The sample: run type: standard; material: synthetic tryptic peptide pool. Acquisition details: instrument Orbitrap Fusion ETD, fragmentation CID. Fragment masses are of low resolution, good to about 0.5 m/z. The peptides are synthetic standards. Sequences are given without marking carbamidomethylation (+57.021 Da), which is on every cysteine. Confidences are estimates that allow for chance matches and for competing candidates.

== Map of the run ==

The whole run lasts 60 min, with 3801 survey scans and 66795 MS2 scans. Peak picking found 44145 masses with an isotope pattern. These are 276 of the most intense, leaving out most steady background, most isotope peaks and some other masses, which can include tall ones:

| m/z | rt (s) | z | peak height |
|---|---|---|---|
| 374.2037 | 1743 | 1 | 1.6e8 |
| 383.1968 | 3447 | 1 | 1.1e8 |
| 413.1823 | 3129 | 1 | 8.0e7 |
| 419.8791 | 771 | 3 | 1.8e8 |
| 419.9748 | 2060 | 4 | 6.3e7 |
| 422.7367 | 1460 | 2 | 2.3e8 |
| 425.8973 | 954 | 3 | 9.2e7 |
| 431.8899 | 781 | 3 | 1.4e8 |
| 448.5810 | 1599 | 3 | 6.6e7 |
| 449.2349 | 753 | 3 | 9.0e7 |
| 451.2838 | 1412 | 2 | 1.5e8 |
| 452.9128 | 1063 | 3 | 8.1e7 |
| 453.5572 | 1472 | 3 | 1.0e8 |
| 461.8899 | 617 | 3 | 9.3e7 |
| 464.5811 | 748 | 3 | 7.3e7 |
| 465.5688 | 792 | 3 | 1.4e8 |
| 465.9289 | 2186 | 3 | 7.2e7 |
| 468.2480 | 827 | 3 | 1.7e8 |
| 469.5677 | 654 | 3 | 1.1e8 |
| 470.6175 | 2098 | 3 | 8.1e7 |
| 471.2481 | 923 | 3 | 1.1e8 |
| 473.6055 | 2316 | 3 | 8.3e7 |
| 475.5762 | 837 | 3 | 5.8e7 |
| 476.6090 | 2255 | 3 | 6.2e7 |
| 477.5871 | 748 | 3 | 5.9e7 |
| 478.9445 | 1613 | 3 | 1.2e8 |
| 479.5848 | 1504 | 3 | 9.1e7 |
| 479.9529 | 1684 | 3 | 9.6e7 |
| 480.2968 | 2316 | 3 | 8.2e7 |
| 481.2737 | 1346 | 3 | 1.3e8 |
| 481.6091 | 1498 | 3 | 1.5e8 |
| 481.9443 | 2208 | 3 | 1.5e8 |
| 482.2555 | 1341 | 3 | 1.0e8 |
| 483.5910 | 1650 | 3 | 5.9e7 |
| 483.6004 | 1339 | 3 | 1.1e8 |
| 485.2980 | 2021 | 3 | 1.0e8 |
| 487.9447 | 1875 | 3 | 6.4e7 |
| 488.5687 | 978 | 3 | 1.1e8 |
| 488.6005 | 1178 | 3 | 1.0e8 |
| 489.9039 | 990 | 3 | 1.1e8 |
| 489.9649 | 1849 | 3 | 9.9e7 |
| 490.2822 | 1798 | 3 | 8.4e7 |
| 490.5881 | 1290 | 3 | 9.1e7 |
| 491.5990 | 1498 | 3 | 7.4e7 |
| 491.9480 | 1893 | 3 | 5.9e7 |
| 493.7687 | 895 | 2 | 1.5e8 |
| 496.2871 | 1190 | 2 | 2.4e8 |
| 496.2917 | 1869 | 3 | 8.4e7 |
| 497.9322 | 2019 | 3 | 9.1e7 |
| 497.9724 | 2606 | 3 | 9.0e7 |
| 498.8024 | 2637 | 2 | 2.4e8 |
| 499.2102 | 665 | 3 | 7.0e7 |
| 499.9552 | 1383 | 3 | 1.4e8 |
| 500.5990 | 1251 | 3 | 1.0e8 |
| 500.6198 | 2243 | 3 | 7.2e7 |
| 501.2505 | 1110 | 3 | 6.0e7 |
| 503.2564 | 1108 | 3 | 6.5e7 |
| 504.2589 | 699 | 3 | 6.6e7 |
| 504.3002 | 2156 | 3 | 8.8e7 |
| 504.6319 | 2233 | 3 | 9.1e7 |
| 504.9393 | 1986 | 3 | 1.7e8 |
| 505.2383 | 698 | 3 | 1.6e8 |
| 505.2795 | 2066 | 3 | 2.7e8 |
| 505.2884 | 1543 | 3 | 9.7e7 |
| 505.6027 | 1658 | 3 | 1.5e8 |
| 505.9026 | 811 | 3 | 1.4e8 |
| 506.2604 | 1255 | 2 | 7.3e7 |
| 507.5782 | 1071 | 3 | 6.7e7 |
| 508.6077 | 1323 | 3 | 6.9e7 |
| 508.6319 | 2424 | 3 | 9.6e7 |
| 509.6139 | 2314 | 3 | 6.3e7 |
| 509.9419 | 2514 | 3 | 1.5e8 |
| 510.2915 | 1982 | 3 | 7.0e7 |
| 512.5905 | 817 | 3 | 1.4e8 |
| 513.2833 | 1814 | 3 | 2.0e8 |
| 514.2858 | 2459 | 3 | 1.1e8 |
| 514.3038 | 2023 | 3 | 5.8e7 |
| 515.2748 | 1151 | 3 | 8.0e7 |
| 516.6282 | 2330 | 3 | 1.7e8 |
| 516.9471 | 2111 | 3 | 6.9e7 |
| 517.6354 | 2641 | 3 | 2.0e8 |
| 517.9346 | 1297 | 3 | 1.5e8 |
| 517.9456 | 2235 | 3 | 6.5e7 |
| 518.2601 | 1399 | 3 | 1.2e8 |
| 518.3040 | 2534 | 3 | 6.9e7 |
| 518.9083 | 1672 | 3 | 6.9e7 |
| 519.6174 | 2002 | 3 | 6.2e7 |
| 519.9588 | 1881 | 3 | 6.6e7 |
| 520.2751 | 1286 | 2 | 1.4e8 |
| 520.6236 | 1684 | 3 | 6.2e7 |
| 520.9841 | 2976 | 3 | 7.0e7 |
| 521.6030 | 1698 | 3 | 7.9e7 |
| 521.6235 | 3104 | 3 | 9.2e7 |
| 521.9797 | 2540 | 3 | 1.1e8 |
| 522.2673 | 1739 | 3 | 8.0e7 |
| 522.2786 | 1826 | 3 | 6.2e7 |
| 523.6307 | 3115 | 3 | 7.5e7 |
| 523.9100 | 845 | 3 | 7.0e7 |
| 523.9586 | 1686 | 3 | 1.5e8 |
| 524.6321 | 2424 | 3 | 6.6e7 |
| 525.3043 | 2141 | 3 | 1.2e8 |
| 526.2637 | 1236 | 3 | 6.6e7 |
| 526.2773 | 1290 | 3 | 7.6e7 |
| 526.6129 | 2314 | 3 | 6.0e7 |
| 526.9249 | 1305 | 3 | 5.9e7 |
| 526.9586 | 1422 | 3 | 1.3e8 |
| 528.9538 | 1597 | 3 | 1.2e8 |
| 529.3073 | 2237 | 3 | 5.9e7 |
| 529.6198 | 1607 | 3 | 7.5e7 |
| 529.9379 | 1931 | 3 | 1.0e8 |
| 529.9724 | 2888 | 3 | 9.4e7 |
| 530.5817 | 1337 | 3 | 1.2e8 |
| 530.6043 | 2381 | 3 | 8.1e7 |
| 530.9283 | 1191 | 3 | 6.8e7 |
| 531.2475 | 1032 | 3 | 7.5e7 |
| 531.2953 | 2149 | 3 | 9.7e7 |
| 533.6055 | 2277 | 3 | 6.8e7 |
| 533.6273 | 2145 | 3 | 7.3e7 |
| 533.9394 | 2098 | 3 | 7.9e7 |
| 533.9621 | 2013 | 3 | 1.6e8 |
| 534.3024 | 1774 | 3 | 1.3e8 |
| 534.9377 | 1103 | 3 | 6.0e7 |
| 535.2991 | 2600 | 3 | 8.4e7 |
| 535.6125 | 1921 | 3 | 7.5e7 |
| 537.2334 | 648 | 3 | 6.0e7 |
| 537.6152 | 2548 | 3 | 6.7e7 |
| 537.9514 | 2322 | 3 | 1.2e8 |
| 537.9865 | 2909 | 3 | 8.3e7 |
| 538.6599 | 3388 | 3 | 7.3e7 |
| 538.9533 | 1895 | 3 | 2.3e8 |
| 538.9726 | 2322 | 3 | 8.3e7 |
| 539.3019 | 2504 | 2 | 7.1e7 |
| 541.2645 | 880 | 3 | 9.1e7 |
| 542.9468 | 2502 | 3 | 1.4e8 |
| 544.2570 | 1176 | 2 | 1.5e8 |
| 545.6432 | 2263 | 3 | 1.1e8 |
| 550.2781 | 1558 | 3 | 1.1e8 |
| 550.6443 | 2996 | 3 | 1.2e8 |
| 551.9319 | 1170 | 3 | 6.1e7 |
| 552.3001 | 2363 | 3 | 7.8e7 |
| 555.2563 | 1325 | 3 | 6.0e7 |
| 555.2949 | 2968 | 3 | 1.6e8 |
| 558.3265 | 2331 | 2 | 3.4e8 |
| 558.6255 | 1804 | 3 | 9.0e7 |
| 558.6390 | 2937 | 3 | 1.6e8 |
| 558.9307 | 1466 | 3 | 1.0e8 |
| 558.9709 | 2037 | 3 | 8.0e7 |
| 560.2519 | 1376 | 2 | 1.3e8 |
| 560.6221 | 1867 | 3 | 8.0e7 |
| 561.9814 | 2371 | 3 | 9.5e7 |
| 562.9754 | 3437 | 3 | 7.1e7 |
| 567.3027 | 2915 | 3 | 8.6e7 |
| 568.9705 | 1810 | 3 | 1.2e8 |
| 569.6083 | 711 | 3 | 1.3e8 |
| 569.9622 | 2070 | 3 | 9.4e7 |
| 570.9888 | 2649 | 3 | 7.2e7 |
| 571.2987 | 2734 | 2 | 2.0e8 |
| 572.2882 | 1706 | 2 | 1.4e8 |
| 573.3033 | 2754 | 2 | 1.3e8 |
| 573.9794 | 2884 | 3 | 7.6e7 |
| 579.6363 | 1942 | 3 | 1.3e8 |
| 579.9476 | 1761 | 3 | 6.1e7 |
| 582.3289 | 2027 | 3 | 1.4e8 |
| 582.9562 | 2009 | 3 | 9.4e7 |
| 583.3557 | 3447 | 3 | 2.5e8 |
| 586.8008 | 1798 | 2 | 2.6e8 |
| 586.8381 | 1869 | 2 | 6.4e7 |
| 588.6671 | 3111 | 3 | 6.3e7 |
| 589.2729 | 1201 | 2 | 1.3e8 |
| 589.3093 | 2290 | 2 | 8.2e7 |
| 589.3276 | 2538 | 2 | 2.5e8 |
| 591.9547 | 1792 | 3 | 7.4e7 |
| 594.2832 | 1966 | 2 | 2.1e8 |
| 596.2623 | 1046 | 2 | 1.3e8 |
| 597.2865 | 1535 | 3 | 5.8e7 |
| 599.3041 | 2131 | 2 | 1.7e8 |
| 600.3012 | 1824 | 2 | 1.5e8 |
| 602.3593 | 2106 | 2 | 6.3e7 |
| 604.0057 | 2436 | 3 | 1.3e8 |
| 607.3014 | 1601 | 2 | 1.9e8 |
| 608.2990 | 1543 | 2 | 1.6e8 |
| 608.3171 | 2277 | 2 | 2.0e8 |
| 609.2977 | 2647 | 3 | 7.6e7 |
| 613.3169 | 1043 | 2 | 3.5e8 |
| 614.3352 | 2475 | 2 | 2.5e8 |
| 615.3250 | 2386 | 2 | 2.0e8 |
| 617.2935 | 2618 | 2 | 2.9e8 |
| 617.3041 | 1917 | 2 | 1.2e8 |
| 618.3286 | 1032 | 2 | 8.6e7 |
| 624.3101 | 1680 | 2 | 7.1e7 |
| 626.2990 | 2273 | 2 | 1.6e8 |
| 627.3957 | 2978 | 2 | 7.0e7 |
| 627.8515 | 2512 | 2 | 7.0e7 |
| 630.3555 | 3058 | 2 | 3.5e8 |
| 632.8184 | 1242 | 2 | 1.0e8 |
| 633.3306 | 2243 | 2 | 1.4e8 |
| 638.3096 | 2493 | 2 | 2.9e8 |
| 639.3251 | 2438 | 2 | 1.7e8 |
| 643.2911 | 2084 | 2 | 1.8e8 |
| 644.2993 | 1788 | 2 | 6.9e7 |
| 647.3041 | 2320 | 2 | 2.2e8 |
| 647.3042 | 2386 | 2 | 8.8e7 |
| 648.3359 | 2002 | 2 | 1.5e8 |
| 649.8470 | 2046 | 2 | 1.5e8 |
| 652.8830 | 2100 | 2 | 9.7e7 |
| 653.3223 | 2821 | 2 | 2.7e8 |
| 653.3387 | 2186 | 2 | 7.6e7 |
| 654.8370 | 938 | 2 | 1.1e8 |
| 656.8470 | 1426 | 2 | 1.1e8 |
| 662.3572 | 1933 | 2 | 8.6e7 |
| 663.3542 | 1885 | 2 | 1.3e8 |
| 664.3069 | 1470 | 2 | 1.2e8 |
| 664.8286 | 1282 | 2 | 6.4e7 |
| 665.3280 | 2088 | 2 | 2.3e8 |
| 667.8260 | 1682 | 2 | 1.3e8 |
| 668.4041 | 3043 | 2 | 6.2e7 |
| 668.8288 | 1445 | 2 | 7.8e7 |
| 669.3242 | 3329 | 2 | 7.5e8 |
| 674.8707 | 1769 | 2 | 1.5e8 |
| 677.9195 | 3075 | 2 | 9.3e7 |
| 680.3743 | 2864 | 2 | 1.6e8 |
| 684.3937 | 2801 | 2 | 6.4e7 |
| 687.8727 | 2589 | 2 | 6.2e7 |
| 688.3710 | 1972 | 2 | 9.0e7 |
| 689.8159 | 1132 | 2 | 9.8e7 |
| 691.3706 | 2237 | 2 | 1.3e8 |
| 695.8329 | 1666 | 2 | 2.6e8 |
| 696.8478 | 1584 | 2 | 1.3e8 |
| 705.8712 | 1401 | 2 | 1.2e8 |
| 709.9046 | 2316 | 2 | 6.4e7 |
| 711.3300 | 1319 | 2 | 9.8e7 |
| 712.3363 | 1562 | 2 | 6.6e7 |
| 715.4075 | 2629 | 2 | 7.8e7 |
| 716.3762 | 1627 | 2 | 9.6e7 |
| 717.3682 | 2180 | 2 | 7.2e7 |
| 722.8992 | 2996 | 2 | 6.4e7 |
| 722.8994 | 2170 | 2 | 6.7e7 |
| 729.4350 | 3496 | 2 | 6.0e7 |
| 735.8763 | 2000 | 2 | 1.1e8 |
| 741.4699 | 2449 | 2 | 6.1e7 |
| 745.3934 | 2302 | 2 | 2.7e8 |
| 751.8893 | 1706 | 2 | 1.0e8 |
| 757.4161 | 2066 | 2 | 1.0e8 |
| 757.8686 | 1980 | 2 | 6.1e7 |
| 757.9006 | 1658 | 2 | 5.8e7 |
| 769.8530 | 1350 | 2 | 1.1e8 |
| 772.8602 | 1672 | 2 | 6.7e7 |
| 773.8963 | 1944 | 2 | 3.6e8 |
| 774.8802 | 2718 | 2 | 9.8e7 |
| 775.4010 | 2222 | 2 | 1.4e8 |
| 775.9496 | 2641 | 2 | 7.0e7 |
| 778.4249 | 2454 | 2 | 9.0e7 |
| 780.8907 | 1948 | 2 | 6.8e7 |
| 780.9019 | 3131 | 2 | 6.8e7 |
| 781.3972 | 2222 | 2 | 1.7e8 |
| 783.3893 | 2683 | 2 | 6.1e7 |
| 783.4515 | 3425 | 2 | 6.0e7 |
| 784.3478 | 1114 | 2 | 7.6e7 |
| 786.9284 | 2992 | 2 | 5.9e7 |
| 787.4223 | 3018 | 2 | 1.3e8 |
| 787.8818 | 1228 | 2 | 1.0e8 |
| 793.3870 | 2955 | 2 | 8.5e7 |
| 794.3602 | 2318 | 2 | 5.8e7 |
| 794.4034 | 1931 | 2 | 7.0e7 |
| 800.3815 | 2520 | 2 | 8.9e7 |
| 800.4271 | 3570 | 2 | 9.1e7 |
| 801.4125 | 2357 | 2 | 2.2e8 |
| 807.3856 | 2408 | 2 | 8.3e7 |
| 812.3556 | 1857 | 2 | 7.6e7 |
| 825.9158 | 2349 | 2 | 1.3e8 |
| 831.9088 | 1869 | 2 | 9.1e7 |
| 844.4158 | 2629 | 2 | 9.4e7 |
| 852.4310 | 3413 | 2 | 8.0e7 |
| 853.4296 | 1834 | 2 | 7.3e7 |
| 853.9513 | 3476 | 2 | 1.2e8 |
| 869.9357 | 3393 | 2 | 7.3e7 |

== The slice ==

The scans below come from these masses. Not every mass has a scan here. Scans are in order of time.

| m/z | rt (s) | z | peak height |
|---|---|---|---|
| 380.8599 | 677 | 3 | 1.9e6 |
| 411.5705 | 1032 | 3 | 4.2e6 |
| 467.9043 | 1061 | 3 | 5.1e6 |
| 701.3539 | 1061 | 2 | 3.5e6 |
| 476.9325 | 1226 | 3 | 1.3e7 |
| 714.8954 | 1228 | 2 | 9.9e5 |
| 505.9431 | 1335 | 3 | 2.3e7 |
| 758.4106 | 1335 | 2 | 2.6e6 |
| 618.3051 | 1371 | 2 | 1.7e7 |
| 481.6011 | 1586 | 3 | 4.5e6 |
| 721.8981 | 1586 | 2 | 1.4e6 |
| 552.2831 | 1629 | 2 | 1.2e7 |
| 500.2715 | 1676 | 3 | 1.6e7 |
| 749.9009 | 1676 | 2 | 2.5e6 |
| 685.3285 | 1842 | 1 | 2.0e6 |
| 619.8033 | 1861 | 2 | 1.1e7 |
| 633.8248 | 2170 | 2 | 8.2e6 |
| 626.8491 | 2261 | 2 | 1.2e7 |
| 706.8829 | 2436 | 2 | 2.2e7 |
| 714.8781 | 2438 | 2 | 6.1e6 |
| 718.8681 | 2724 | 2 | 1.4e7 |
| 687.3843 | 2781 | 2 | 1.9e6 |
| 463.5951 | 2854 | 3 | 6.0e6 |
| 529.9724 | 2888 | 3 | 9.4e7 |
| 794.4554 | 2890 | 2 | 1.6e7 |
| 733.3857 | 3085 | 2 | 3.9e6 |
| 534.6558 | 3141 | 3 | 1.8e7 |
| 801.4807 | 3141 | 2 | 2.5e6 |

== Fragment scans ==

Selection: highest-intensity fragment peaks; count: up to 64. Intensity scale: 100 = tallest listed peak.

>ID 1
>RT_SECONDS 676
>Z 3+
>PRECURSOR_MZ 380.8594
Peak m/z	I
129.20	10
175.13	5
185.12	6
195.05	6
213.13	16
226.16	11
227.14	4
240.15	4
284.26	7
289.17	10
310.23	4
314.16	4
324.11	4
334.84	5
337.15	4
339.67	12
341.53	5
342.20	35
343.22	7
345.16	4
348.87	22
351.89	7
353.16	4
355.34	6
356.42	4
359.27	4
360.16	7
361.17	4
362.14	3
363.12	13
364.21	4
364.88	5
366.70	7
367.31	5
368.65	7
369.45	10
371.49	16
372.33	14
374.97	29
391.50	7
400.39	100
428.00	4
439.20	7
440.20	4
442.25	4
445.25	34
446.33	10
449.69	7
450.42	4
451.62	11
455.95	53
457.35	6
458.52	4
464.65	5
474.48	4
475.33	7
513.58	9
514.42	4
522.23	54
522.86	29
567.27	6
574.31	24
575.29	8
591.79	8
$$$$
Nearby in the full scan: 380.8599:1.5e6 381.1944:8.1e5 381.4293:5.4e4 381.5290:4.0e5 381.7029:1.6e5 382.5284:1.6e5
Shortlist:
#1 PDEPKEGVNR (0.99)
Fragment matches: 400.39 = y7++ | 522.23 = y9++ | 455.95 = y8-H2O++ | 342.20 = b3 | 445.25 = y4 | 374.97 = parent-H2O+++ | 574.31 = y5 | 348.87 = b6++ or y9+++ | 213.13 = b2 | 339.67 = b6-H2O++ | 289.17 = y2 | 446.33 = y4 isotope | 575.29 = y5 isotope | 439.20 = b4 | 567.27 = b5 | 185.12 = a2 | 175.13 = y1 | 324.11 = b3-H2O | 314.16 = a3

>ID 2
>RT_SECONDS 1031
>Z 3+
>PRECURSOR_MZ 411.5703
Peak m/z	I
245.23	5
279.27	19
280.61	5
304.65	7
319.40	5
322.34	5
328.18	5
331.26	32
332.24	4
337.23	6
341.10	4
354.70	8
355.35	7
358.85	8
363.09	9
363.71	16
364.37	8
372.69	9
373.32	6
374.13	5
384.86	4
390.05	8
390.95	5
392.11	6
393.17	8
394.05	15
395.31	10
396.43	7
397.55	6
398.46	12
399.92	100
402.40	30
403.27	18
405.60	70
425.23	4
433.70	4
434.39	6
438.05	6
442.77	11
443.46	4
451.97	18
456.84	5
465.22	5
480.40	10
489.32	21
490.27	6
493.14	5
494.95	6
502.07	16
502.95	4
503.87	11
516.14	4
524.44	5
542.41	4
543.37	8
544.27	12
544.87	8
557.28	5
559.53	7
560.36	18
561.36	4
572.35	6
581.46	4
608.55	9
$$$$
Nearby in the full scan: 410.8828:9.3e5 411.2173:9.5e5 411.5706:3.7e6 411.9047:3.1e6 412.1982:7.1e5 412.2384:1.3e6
Shortlist:
#1 QKTTLTASAGVR (0.99)
Fragment matches: 405.60 = parent-H2O+++ | 331.26 = y3 | 402.40 = y4 | 489.32 = y5 | 560.36 = y6 | 451.97 = b9++ | 372.69 = b7++ | 490.27 = y5 isotope | 572.35 = b5 | 561.36 = y6 isotope

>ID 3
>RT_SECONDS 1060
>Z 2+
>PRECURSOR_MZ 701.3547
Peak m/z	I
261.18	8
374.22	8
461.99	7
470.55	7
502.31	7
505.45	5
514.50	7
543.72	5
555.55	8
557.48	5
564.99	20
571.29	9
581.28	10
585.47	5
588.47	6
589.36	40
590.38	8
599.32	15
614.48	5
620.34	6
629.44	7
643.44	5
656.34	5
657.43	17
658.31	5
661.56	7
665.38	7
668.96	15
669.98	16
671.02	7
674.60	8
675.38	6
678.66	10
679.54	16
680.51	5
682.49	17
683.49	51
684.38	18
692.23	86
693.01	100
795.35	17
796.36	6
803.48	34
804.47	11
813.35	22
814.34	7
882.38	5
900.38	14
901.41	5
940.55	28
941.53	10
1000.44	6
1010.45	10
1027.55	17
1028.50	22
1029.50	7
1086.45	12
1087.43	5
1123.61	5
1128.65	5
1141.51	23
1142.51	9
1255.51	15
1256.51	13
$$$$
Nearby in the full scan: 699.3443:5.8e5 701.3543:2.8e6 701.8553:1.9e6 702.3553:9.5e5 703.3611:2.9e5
Shortlist:
#1 SGETSHTISQLNK (0.99)
Fragment matches: 692.23 = parent-H2O++ | 589.36 = y5 | 803.48 = y7 | 940.55 = y8 | 1141.51 = b11 | 813.35 = b8 | 1028.50 = b10 | 564.99 = y10++ | 795.35 = b8-H2O | 1027.55 = y9 | 1255.51 = b12 | 599.32 = b6 | 900.38 = b9 | 1256.51 = b12 isotope | 804.47 = y7 isotope | 1010.45 = b10-H2O | 941.53 = y8 isotope | 581.28 = b6-H2O | 1142.51 = b11 isotope | 261.18 = y2 | 590.38 = y5 isotope | 374.22 = y3 | 629.44 = y11++ | 1029.50 = b10 isotope | 814.34 = b8 isotope | 502.31 = y4 | 1000.44 = a10 | 882.38 = b9-H2O | 1128.65 = y10 | 1123.61 = b11-H2O | 901.41 = b9 isotope

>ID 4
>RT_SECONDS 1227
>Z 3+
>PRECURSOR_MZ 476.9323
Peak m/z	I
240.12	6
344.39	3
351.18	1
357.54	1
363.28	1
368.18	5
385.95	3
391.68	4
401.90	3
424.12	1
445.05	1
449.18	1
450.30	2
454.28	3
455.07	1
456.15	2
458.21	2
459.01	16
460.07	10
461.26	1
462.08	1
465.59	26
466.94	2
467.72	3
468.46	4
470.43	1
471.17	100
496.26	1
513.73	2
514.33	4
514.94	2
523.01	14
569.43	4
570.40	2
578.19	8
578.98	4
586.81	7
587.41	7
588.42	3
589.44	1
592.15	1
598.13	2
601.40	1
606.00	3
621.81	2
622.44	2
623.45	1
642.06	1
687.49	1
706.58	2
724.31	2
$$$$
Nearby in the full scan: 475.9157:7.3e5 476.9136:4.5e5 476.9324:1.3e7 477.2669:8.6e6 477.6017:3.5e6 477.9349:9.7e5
Shortlist:
#1 QQQQNDVVKLTK (0.99)
Fragment matches: 459.01 = y8++ | 523.01 = y9++ | 578.19 = y10-H2O++ or y10-NH3++ | 586.81 = y10++ | 240.12 = b2-NH3 | 368.18 = b3-NH3 | 401.90 = y7++

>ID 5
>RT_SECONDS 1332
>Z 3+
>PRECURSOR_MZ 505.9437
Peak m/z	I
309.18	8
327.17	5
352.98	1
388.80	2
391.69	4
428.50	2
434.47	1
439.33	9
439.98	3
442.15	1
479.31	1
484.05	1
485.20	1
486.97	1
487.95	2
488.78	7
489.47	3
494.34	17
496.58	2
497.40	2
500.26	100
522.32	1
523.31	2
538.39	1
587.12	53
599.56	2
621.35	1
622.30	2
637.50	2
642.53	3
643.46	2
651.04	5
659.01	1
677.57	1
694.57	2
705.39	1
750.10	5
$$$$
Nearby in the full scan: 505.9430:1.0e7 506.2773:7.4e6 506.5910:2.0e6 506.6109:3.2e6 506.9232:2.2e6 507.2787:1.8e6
Shortlist:
#1 QSQPVVTASDISKR (0.99)
Fragment matches: 500.26 = parent-H2O+++ | 587.12 = y11++ | 439.33 = y8++ | 488.78 = y9++ | 327.17 = b3-NH3 | 651.04 = y12++ | 391.69 = y11+++ | 622.30 = b6-NH3

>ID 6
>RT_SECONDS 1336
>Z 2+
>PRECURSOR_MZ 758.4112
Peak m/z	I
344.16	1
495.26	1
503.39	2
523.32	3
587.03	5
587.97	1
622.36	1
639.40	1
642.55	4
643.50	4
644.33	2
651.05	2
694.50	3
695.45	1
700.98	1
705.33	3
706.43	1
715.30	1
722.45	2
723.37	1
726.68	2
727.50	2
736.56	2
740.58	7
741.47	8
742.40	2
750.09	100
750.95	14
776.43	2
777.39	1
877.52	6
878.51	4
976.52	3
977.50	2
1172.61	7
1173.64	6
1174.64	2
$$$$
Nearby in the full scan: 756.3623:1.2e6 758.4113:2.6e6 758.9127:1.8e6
Shortlist:
#1 QSQPVVTASDISKR (0.99)
Fragment matches: 1172.61 = y11 | 740.58 = b7 | 877.52 = y8 | 1173.64 = y11 isotope | 587.03 = y11++ | 878.51 = y8 isotope | 976.52 = y9 | 694.50 = y13++ | 705.33 = y6 | 523.32 = b5-NH3 | 776.43 = y7 | 977.50 = y9 isotope | 777.39 = y7 isotope | 706.43 = y6 isotope

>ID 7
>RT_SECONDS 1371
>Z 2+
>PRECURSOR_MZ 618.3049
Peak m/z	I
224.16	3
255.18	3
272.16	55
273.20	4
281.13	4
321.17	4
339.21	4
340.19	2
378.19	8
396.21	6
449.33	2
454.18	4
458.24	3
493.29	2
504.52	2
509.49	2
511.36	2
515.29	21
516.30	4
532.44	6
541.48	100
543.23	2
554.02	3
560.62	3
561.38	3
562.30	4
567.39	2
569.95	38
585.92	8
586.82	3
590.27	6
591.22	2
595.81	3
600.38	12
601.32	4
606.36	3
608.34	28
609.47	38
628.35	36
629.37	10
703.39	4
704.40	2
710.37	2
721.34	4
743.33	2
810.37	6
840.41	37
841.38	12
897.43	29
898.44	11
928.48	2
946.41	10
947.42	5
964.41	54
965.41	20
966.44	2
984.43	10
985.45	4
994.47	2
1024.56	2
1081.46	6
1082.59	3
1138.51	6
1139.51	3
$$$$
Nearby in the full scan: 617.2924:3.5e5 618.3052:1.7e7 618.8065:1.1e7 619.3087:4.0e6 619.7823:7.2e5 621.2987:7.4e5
Shortlist:
#1 PGPSGPDLGGEPR (0.99)
Fragment matches: 541.48 = y11++ | 272.16 = y2 | 964.41 = b11 | 569.95 = y12++ | 609.47 = parent-H2O++ | 840.41 = y8 | 628.35 = y6 | 897.43 = y9 | 608.34 = b7 | 515.29 = y5 | 965.41 = b11 isotope | 841.38 = y8 isotope | 898.44 = y9 isotope | 984.43 = y10 | 629.37 = y6 isotope | 946.41 = b11-H2O | 378.19 = b5-H2O | 590.27 = b7-H2O | 396.21 = b5 | 1081.46 = y11 | 1138.51 = y12 | 947.42 = b11-H2O isotope | 985.45 = y10 isotope | 321.17 = b4-H2O | 516.30 = y5 isotope | 721.34 = b8 | 703.39 = b8-H2O | 339.21 = b4 | 458.24 = y4 | 1139.51 = y12 isotope | 255.18 = y2-NH3 | 1082.59 = y11 isotope | 224.16 = a3 | 449.33 = y9++ | 493.29 = b6 | 743.33 = y7 | 704.40 = b8-H2O isotope

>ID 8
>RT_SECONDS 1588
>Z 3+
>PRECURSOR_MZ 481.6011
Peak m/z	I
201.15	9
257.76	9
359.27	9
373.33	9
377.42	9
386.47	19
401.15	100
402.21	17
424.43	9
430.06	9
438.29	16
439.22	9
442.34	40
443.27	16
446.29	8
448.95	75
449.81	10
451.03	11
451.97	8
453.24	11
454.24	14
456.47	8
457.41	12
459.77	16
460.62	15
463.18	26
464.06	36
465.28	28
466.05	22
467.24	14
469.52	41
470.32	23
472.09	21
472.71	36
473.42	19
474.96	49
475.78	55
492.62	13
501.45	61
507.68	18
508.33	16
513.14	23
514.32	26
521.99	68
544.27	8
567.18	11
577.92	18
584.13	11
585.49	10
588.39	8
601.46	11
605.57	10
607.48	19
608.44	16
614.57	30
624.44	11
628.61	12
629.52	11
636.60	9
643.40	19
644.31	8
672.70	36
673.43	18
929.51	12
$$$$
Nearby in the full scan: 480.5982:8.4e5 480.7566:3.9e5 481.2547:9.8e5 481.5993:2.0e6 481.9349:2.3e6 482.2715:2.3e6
Shortlist:
#1 SKLITEQELPER (0.99)
Fragment matches: 401.15 = y3 | 521.99 = b9++ | 501.45 = y8++ | 475.78 = parent-H2O+++ | 442.34 = b4 | 614.57 = y10++ | 514.32 = y4 | 643.40 = y5 | 386.47 = y6++ | 402.21 = y3 isotope | 929.51 = b8 | 451.03 = y7++ | 201.15 = y3++ | 456.47 = b8-H2O++ | 644.31 = y5 isotope

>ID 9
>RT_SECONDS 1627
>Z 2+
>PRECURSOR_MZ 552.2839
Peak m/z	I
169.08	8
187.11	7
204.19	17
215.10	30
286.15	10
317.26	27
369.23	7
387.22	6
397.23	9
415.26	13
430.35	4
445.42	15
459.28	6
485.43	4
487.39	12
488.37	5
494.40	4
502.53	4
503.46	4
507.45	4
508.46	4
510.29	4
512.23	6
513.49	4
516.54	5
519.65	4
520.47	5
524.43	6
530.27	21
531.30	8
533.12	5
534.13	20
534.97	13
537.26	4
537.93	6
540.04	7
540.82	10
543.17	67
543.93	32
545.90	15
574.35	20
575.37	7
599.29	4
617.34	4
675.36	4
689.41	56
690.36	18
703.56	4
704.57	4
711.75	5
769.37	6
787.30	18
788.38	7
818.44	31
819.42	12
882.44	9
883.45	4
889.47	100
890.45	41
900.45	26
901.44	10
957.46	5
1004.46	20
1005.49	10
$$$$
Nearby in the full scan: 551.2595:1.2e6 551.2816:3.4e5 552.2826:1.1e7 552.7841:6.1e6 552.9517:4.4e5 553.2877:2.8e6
Shortlist:
#1 VDAEDSGILGK (0.99)
Fragment matches: 889.47 = y9 | 543.17 = parent-H2O++ | 689.41 = y7 | 890.45 = y9 isotope | 818.44 = y8 | 215.10 = b2 | 317.26 = y3 | 900.45 = b9 | 530.27 = b5 | 574.35 = y6 | 1004.46 = y10 | 690.36 = y7 isotope | 787.30 = b8 | 204.19 = y2 | 445.42 = y9++ | 415.26 = b4 | 819.42 = y8 isotope | 487.39 = y5 | 901.44 = b9 isotope | 286.15 = b3 | 1005.49 = y10 isotope | 397.23 = b4-H2O | 882.44 = b9-H2O | 531.30 = b5 isotope | 788.38 = b8 isotope | 575.37 = y6 isotope | 769.37 = b8-H2O | 387.22 = a4 | 512.23 = b5-H2O | 488.37 = y5 isotope | 957.46 = b10 | 883.45 = b9-H2O isotope | 617.34 = b6 | 430.35 = y4 | 599.29 = b6-H2O

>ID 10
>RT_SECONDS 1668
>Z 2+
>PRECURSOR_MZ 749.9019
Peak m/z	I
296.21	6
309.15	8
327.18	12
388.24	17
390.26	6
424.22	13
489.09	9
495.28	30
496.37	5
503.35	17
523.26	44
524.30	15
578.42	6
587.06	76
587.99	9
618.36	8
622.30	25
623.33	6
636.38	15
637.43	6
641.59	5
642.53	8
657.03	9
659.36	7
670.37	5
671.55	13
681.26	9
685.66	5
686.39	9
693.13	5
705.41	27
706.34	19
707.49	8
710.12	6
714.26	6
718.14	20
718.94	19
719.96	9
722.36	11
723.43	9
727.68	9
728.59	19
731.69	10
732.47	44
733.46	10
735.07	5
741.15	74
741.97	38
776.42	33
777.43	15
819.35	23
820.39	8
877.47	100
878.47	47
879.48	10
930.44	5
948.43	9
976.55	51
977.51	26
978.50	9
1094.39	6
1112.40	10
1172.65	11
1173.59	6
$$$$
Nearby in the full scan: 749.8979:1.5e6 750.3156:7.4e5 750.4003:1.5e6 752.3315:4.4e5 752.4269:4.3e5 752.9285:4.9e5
Relative to scan 6, the neutral mass is about 17.02 Da lighter. Shared peaks include scan 6's y6, y7, y8, y9, y11 and y11++.
Shortlist:
#1 (pyro)-QSQPVVTASDISKR (0.90)
Fragment matches: 877.47 = y8 | 587.06 = y11++ | 741.15 = parent-H2O++ | 976.55 = y9 | 878.47 = y8 isotope | 523.26 = b5 | 776.42 = y7 | 495.28 = a5 | 705.41 = y6 | 977.51 = y9 isotope | 622.30 = b6 | 503.35 = y4 | 524.30 = b5 isotope | 424.22 = b4 | 327.18 = b3 | 1172.65 = y11 | 309.15 = b3-H2O | 618.36 = y5 | 390.26 = y3 | 1173.59 = y11 isotope | 623.33 = b6 isotope

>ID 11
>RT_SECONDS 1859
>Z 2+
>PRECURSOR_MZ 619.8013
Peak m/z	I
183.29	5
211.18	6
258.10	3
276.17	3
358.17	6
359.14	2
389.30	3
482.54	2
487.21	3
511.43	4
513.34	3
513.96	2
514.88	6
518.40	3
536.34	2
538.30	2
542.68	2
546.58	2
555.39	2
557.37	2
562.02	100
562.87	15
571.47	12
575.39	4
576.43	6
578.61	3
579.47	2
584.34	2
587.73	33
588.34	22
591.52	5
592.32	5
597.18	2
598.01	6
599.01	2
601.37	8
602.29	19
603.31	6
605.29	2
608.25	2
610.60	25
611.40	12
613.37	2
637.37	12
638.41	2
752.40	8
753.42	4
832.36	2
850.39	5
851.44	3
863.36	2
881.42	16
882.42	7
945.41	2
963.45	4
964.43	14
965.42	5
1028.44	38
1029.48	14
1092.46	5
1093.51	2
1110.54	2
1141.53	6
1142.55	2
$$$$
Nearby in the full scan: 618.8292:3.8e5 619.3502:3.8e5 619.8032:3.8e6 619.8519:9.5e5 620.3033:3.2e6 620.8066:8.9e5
Shortlist:
#1 PLM(ox)EDTFIEK (0.99)
Fragment matches: 1028.44 = y8 | 610.60 = parent-H2O++ | 602.29 = b5 | 881.42 = y7 | 1029.48 = y8 isotope | 571.47 = y9++ | 637.37 = y5 | 752.40 = y6 | 882.42 = y7 isotope | 358.17 = b3 | 211.18 = b2 | 603.31 = b5 isotope | 514.88 = y8++ | 1141.53 = y9 | 850.39 = b7 | 183.29 = a2 | 1092.46 = b9 | 963.45 = b8 | 753.42 = y6 isotope | 276.17 = y2 | 487.21 = b4 | 851.44 = b7 isotope | 518.40 = y4-H2O | 258.10 = y2-H2O | 389.30 = y3 | 638.41 = y5 isotope | 1142.55 = y9 isotope | 536.34 = y4 | 832.36 = b7-H2O | 584.34 = b5-H2O | 359.14 = b3 isotope | 1093.51 = b9 isotope | 863.36 = y7-H2O | 945.41 = b8-H2O

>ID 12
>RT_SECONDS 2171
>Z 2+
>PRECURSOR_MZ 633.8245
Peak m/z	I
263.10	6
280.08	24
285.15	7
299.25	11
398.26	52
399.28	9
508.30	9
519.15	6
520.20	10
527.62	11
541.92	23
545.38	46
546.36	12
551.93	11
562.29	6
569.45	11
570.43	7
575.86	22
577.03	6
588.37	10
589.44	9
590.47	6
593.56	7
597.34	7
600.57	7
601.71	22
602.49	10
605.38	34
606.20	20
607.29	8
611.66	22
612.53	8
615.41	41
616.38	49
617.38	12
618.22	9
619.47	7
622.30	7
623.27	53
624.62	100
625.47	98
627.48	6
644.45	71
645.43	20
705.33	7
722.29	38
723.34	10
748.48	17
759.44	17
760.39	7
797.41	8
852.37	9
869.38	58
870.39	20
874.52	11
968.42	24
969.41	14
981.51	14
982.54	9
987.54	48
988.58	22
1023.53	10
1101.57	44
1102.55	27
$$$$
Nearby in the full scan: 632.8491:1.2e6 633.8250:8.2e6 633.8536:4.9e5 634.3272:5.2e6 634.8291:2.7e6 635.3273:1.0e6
Shortlist:
#1 KAVVFVDDLNM(ox) (0.99)
Fragment matches: 624.62 = parent-H2O++ | 644.45 = b6 | 869.38 = y7 | 623.27 = y5 | 398.26 = b4 | 987.54 = b9 | 545.38 = b5 | 1101.57 = b10 | 722.29 = y6 | 1102.55 = b10 isotope | 280.08 = y2 | 968.42 = y8 | 988.58 = b9 isotope | 645.43 = b6 isotope | 870.39 = y7 isotope | 759.44 = b7 | 969.41 = y8 isotope | 546.36 = b5 isotope | 874.52 = b8 | 299.25 = b3 | 723.34 = y6 isotope | 508.30 = y4 | 852.37 = y7-NH3 | 399.28 = b4 isotope | 760.39 = b7 isotope | 705.33 = y6-NH3 | 627.48 = b6-NH3 | 263.10 = y2-NH3

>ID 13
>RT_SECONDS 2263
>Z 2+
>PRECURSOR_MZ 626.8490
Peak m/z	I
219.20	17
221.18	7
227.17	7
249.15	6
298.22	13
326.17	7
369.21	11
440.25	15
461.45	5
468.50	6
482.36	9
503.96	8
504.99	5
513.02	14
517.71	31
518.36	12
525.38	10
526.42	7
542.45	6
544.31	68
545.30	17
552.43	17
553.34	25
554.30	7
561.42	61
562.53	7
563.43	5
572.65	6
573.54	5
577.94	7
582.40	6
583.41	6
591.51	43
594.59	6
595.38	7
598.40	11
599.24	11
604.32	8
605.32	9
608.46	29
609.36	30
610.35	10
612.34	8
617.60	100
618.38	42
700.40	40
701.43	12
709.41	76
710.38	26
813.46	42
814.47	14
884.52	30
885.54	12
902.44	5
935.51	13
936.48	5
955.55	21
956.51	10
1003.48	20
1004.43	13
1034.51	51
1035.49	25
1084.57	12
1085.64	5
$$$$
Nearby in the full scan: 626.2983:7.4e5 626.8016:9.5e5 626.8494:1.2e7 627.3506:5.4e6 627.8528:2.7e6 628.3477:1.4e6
Shortlist:
#1 APEAALRPEVSL (0.99)
Fragment matches: 617.60 = parent-H2O++ | 709.41 = b7 | 544.31 = y5 | 561.42 = b11++ | 1034.51 = b10 | 591.51 = y11++ | 813.46 = y7 | 700.40 = y6 | 517.71 = b10++ | 884.52 = y8 | 710.38 = b7 isotope | 1035.49 = b10 isotope | 553.34 = b6 | 955.55 = y9 | 219.20 = y2 | 545.30 = y5 isotope | 440.25 = b5 | 814.47 = y7 isotope | 298.22 = b3 | 935.51 = b9 | 885.54 = y8 isotope | 1084.57 = y10 | 701.43 = y6 isotope | 369.21 = b4 | 956.51 = y9 isotope | 554.30 = b6 isotope | 582.40 = y11-H2O++ | 936.48 = b9 isotope | 1085.64 = y10 isotope

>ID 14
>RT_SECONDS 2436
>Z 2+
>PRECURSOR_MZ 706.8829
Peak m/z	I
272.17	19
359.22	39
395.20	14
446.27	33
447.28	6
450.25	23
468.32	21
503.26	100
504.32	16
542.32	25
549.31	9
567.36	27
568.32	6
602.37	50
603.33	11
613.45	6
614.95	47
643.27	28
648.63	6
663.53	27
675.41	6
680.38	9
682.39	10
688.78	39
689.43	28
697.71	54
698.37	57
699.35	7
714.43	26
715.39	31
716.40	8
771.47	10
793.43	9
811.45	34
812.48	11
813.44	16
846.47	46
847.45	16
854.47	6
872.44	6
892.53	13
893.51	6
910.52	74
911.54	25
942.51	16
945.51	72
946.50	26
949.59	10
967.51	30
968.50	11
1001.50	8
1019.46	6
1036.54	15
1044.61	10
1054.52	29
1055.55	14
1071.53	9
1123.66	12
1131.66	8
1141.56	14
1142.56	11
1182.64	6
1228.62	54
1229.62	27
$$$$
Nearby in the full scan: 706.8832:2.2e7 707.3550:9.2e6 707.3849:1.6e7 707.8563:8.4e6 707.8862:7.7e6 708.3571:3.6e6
Shortlist:
#1 SPPSVVMLVGSSPR (0.99)
Fragment matches: 503.26 = y5 | 910.52 = b9 | 945.51 = y9 | 697.71 = parent-H2O++ | 1228.62 = y12 | 602.37 = y6 | 614.95 = y12++ | 846.47 = y8 | 359.22 = y3 | 811.45 = b8 | 446.27 = y4 | 715.39 = y7 | 967.51 = b10 | 1054.52 = b11 | 567.36 = b6 | 663.53 = y13++ | 1229.62 = y12 isotope | 946.50 = y9 isotope | 911.54 = b9 isotope | 450.25 = b5-H2O | 468.32 = b5 | 272.17 = y2 | 504.32 = y5 isotope | 847.45 = y8 isotope | 1036.54 = b11-H2O | 1141.56 = b12 | 1055.55 = b11 isotope | 892.53 = b9-H2O | 1123.66 = b12-H2O | 968.50 = b10 isotope | 1142.56 = b12 isotope | 603.33 = y6 isotope | 812.48 = b8 isotope | 1044.61 = y10 | 949.59 = b10-H2O | 680.38 = b7-H2O | 793.43 = b8-H2O | 549.31 = b6-H2O | 1131.66 = y11 | 716.40 = y7 isotope | 447.28 = y4 isotope | 568.32 = b6 isotope

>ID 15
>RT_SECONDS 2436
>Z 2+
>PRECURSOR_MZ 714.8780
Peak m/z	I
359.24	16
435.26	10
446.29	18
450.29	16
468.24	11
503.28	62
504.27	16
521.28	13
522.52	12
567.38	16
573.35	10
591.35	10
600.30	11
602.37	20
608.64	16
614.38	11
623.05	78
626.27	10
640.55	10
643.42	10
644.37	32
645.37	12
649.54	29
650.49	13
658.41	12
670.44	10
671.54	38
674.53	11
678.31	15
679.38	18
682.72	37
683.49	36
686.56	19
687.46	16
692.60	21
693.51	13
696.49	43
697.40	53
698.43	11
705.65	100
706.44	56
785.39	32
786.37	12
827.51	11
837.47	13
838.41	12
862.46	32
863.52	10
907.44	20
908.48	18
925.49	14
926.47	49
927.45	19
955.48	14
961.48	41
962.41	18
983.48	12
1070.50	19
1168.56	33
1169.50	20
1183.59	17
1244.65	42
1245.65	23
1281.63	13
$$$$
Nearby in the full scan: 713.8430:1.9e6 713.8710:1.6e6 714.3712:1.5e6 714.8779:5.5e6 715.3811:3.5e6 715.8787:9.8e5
Relative to scan 14, this peptide measures about 15.99 Da heavier. The peaks in common include that scan's b5, b6, y3, y4, y5 and y6. Moved by the same mass: scan 14's b8 to 827.51, b9 to 926.47, b10 to 983.48, b11 to 1070.50, y8 to 862.46.
Shortlist:
#1 SPPSVVM(ox)LVGSSPR (0.99)
Fragment matches: 705.65 = parent-H2O++ | 623.05 = y12++ | 503.28 = y5 | 926.47 = b9 | 1244.65 = y12 | 961.48 = y9 | 671.54 = y13++ | 862.46 = y8 | 1245.65 = y12 isotope | 602.37 = y6 | 927.45 = b9 isotope | 1070.50 = b11 | 962.41 = y9 isotope | 446.29 = y4 | 359.24 = y3 | 450.29 = b5-H2O | 504.27 = y5 isotope | 567.38 = b6 | 955.48 = a10 | 983.48 = b10 | 468.24 = b5 | 827.51 = b8 | 863.52 = y8 isotope

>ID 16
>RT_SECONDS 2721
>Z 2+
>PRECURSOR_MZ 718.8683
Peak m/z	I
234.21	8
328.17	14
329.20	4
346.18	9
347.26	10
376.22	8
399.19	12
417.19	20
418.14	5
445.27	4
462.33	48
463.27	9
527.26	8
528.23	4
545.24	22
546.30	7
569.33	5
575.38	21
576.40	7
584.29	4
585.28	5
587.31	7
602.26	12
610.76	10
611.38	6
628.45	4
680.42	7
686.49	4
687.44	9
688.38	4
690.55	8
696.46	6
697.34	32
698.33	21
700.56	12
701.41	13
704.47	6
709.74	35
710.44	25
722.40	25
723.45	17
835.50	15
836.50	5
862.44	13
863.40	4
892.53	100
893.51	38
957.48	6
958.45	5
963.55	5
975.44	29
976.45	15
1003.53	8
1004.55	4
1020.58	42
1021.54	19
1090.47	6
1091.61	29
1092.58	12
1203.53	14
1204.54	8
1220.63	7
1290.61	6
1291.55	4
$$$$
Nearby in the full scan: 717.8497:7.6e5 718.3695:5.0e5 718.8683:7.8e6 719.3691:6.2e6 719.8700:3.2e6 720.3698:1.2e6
Shortlist:
#1 DTEAQGIFIDLSK (0.99)
Fragment matches: 892.53 = y8 | 462.33 = y4 | 1020.58 = y9 | 893.51 = y8 isotope | 709.74 = parent-H2O++ | 697.34 = b7-H2O | 975.44 = b9 | 1091.61 = y10 | 722.40 = y6 | 545.24 = b5 | 575.38 = y5 | 417.19 = b4 | 1021.54 = y9 isotope | 835.50 = y7 | 976.45 = b9 isotope | 328.17 = b3-H2O | 1203.53 = b11 | 862.44 = b8 | 1092.58 = y10 isotope | 602.26 = b6 | 399.19 = b4-H2O | 610.76 = y11++ | 347.26 = y3 | 463.27 = y4 isotope | 346.18 = b3 | 1003.53 = y9-NH3 | 1204.54 = b11 isotope | 527.26 = b5-H2O | 234.21 = y2 | 576.40 = y5 isotope | 1220.63 = y11 | 1290.61 = b12 | 1090.47 = b10 | 704.47 = y6-H2O | 957.48 = b9-H2O | 836.50 = y7 isotope | 585.28 = b6-NH3 | 418.14 = b4 isotope | 1004.55 = y9-NH3 isotope | 863.40 = b8 isotope | 584.29 = b6-H2O | 1291.55 = b12 isotope | 445.27 = y4-NH3

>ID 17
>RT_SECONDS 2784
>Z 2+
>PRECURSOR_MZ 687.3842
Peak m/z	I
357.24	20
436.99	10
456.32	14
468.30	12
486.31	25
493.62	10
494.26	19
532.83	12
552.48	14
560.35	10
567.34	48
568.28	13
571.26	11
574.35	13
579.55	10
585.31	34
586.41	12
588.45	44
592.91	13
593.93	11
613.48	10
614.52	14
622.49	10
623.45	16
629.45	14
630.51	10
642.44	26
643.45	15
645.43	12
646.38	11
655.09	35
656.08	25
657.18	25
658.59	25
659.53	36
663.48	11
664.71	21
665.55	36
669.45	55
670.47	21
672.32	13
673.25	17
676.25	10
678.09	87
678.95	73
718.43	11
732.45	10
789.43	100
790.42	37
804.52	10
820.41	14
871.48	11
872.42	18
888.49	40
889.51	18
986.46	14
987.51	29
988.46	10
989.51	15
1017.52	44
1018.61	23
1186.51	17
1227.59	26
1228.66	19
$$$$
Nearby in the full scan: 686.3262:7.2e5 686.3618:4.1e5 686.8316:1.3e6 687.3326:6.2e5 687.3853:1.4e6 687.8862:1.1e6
Shortlist:
#1 VVWTVFREPIQ (0.99)
Fragment matches: 789.43 = y6 | 678.09 = parent-H2O++ | 567.34 = b5-H2O | 588.45 = y9++ | 1017.52 = b8 | 888.49 = y7 | 790.42 = y6 isotope | 585.31 = b5 | 642.44 = y5 | 1227.59 = b10 | 486.31 = b4 or y4 | 1018.61 = b8 isotope | 357.24 = y3 or a3 | 1228.66 = b10 isotope | 889.51 = y7 isotope | 989.51 = y8 | 568.28 = b5-H2O isotope | 586.41 = b5 isotope | 468.30 = b4-H2O | 871.48 = b7-NH3 or y7-NH3 | 732.45 = b6

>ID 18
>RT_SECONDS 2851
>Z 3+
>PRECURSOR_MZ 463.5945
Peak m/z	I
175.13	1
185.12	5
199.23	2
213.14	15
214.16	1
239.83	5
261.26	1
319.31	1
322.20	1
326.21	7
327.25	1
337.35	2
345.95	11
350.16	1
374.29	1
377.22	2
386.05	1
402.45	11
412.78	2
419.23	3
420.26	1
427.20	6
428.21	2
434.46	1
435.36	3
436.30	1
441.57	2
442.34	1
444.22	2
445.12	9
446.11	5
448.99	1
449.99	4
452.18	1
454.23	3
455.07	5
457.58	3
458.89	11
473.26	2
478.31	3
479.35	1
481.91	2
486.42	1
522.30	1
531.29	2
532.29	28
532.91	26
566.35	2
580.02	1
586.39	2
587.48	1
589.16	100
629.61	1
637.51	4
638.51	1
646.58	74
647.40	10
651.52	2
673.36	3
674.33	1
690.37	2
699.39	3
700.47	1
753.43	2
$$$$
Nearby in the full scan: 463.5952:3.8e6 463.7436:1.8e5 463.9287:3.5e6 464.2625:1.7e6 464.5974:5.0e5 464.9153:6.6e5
Shortlist:
#1 PDLFLLPDRFR (0.99)
Fragment matches: 589.16 = y9++ | 646.58 = y10++ | 532.29 = y8++ | 213.14 = b2 | 458.89 = y7++ | 345.95 = y5++ | 402.45 = y6++ | 445.12 = a4 | 326.21 = b3 | 239.83 = y3++ | 185.12 = a2 | 478.31 = y3 | 699.39 = b6 | 586.39 = b5 | 479.35 = y3 isotope | 700.47 = b6 isotope

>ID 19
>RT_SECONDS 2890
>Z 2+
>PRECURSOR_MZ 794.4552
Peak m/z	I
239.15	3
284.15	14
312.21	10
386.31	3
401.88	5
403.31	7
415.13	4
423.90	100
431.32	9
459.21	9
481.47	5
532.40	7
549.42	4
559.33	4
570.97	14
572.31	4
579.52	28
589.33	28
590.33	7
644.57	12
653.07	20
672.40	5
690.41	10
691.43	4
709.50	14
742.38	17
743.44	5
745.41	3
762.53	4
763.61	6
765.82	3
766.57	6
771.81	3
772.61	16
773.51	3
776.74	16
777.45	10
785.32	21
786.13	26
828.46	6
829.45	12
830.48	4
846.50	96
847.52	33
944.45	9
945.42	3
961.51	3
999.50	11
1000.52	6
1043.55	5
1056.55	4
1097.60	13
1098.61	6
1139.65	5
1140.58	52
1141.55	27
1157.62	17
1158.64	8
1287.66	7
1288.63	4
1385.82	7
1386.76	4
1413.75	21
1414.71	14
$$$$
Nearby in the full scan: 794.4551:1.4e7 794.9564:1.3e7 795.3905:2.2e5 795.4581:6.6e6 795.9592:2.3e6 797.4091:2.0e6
Shortlist:
#1 GLLFPVDTRGPFIR (0.99)
Fragment matches: 423.90 = y7++ | 846.50 = y7 | 1140.58 = y10-NH3 | 847.52 = y7 isotope | 579.52 = y10++ | 589.33 = y5 | 1141.55 = y10-NH3 isotope | 785.32 = parent-H2O++ | 1413.75 = b13 | 653.07 = y11++ | 742.38 = b7 | 1157.62 = y10 | 284.15 = b3 | 709.50 = y12++ | 1414.71 = b13 isotope | 829.45 = y7-NH3 | 999.50 = b9 | 944.45 = y8-NH3 | 431.32 = b4 | 1158.64 = y10 isotope | 1385.82 = a13 | 590.33 = y5 isotope | 403.31 = a4 | 532.40 = y4 | 1287.66 = y11-NH3 | 1000.52 = b9 isotope | 828.46 = y7-H2O | 1139.65 = y10-H2O | 1043.55 = y9-NH3 | 743.44 = b7 isotope | 481.47 = y8++ | 1056.55 = b10 | 830.48 = y7-NH3 isotope | 572.31 = y5-NH3 | 1288.63 = y11-NH3 isotope | 945.42 = y8-NH3 isotope | 961.51 = y8 | 745.41 = y6 | 765.82 = y13++

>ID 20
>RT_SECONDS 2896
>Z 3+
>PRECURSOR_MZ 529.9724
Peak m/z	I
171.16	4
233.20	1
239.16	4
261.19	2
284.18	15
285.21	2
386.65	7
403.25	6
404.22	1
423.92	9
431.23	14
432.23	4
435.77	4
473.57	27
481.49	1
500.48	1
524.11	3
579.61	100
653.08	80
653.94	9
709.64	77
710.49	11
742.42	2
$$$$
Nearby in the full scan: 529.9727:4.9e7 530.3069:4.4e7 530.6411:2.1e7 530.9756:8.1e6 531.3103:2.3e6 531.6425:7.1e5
The same neutral mass as scan 19, at another charge and at about the same time. Shared peaks include that scan's b3, b4, b7, y7++, y10++, y11++ and y12++.
Shortlist:
#1 GLLFPVDTRGPFIR (0.99)
Fragment matches: 579.61 = y10++ | 653.08 = y11++ | 709.64 = y12++ | 473.57 = y12+++ | 284.18 = b3 | 431.23 = b4 | 423.92 = y7++ | 386.65 = y10+++ | 403.25 = a4 | 435.77 = y11+++ | 171.16 = b2 | 432.23 = b4 isotope | 524.11 = parent-H2O+++ | 742.42 = b7

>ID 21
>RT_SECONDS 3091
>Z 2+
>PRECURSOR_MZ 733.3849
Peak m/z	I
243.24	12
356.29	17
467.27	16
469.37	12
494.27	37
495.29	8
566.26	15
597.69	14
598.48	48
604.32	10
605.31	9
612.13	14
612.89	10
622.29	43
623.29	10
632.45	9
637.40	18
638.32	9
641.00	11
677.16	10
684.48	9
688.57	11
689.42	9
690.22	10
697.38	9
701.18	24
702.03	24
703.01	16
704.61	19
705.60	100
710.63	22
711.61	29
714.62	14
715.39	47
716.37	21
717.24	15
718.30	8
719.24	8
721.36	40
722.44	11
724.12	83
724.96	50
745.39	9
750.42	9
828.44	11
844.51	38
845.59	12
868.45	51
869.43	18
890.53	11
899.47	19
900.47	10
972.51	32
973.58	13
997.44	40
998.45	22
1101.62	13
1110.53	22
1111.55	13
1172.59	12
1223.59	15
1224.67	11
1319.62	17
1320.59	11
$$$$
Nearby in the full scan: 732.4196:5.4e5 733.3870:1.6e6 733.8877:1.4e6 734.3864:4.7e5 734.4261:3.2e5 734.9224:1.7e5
Shortlist:
#1 LEILEFVQEAM(ox)K (0.99)
Fragment matches: 724.12 = parent-H2O++ | 868.45 = y7 | 598.48 = b5 | 622.29 = y5 | 721.36 = y6 | 997.44 = y8 | 844.51 = b7 | 494.27 = y4 | 972.51 = b8 | 998.45 = y8 isotope | 1110.53 = y9 | 869.43 = y7 isotope | 1319.62 = b11 | 356.29 = b3 | 1223.59 = y10 | 1101.62 = b9 | 973.58 = b8 isotope | 1111.55 = y9 isotope | 469.37 = b4 | 1172.59 = b10 | 845.59 = b7 isotope | 243.24 = b2 | 1224.67 = y10 isotope | 1320.59 = b11 isotope | 722.44 = y6 isotope | 604.32 = y5-H2O | 623.29 = y5 isotope | 745.39 = b6 | 495.29 = y4 isotope

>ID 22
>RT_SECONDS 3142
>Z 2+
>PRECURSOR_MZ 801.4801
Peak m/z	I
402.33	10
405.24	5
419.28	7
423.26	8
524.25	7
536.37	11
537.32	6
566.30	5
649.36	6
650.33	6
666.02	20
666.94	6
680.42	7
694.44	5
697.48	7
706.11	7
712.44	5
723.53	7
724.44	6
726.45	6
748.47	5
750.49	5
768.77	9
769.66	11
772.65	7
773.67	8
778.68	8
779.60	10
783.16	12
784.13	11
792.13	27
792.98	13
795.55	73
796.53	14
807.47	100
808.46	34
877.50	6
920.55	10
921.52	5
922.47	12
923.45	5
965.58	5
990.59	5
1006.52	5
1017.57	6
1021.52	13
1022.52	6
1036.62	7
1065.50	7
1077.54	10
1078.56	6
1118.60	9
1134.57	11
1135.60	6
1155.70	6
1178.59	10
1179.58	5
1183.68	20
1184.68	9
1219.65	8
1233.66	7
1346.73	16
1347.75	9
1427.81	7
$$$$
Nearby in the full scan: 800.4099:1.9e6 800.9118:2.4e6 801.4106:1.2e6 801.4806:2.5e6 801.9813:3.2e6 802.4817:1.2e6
Shortlist:
#1 VRLVIVDGIAFPFR (0.99)
Fragment matches: 807.47 = y7 | 795.55 = b7 | 808.46 = y7 isotope | 1183.68 = b11 | 1346.73 = y12 | 796.53 = b7 isotope | 1021.52 = y9 | 922.47 = y8 | 1134.57 = y10 | 1184.68 = b11 isotope | 1347.75 = y12 isotope | 1036.62 = b10 | 1233.66 = y11 | 419.28 = y3 | 680.42 = b6 | 1427.81 = b13 | 1155.70 = a11 | 1135.60 = y10 isotope | 1022.52 = y9 isotope | 750.49 = y6 | 923.45 = y8 isotope | 965.58 = b9 | 566.30 = y4

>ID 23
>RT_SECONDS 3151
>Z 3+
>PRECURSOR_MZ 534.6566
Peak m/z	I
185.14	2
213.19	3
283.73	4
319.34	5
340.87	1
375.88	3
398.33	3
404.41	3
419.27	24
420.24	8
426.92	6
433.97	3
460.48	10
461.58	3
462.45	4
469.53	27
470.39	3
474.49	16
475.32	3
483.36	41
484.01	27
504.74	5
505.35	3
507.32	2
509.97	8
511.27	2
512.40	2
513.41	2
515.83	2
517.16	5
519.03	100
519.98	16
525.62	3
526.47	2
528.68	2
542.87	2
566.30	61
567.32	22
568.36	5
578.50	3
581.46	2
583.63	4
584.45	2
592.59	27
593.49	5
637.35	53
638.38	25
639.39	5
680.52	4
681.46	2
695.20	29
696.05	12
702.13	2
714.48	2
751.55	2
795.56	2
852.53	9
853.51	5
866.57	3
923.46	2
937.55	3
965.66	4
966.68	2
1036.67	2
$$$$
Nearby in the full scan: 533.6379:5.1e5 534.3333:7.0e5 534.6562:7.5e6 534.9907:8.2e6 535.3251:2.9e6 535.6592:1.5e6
The same neutral mass as scan 22, in a different charge state and at about the same time. Recurring here: that scan's b6, b7, b9, b10, y3 and y4.
Shortlist:
#1 VRLVIVDGIAFPFR (0.98)
Fragment matches: 519.03 = b10++ | 566.30 = y4 | 637.35 = y5 | 483.36 = b9++ | 592.59 = b11++ | 638.38 = y5 isotope | 419.27 = y3 | 567.32 = y4 isotope | 474.49 = b9-H2O++ | 852.53 = b8 | 509.97 = b10-H2O++ | 420.24 = y3 isotope | 426.92 = b8++ | 319.34 = y5++ | 853.51 = b8 isotope | 283.73 = y4++ | 965.66 = b9 | 680.52 = b6 | 404.41 = y7++ | 375.88 = y6++ | 398.33 = b7++ | 185.14 = b3++ | 966.68 = b9 isotope | 581.46 = b5 | 511.27 = y9++ | 795.56 = b7 | 681.46 = b6 isotope | 1036.67 = b10

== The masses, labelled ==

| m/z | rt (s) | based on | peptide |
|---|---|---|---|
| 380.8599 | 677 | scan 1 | PDEPKEGVNR |
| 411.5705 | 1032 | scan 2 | QKTTLTASAGVR |
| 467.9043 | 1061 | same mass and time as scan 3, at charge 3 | SGETSHTISQLNK |
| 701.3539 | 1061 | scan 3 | SGETSHTISQLNK |
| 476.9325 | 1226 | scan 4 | QQQQNDVVKLTK |
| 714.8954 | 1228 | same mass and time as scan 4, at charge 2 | QQQQNDVVKLTK |
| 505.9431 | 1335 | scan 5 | QSQPVVTASDISKR |
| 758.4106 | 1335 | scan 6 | QSQPVVTASDISKR |
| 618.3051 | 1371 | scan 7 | PGPSGPDLGGEPR |
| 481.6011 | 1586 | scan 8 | SKLITEQELPER |
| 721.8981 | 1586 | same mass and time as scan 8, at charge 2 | SKLITEQELPER |
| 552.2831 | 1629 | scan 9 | VDAEDSGILGK |
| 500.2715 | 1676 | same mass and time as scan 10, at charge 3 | (pyro)-QSQPVVTASDISKR |
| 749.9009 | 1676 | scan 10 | (pyro)-QSQPVVTASDISKR |
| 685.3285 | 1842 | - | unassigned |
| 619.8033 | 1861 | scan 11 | PLM(ox)EDTFIEK |
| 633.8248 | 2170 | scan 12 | KAVVFVDDLNM(ox) |
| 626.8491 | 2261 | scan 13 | APEAALRPEVSL |
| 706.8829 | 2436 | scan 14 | SPPSVVMLVGSSPR |
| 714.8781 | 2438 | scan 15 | SPPSVVM(ox)LVGSSPR |
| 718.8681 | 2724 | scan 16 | DTEAQGIFIDLSK |
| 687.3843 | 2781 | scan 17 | VVWTVFREPIQ |
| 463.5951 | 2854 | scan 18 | PDLFLLPDRFR |
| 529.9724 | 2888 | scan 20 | GLLFPVDTRGPFIR |
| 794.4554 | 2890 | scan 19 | GLLFPVDTRGPFIR |
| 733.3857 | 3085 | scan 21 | LEILEFVQEAM(ox)K |
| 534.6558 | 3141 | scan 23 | VRLVIVDGIAFPFR |
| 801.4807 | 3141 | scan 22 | VRLVIVDGIAFPFR |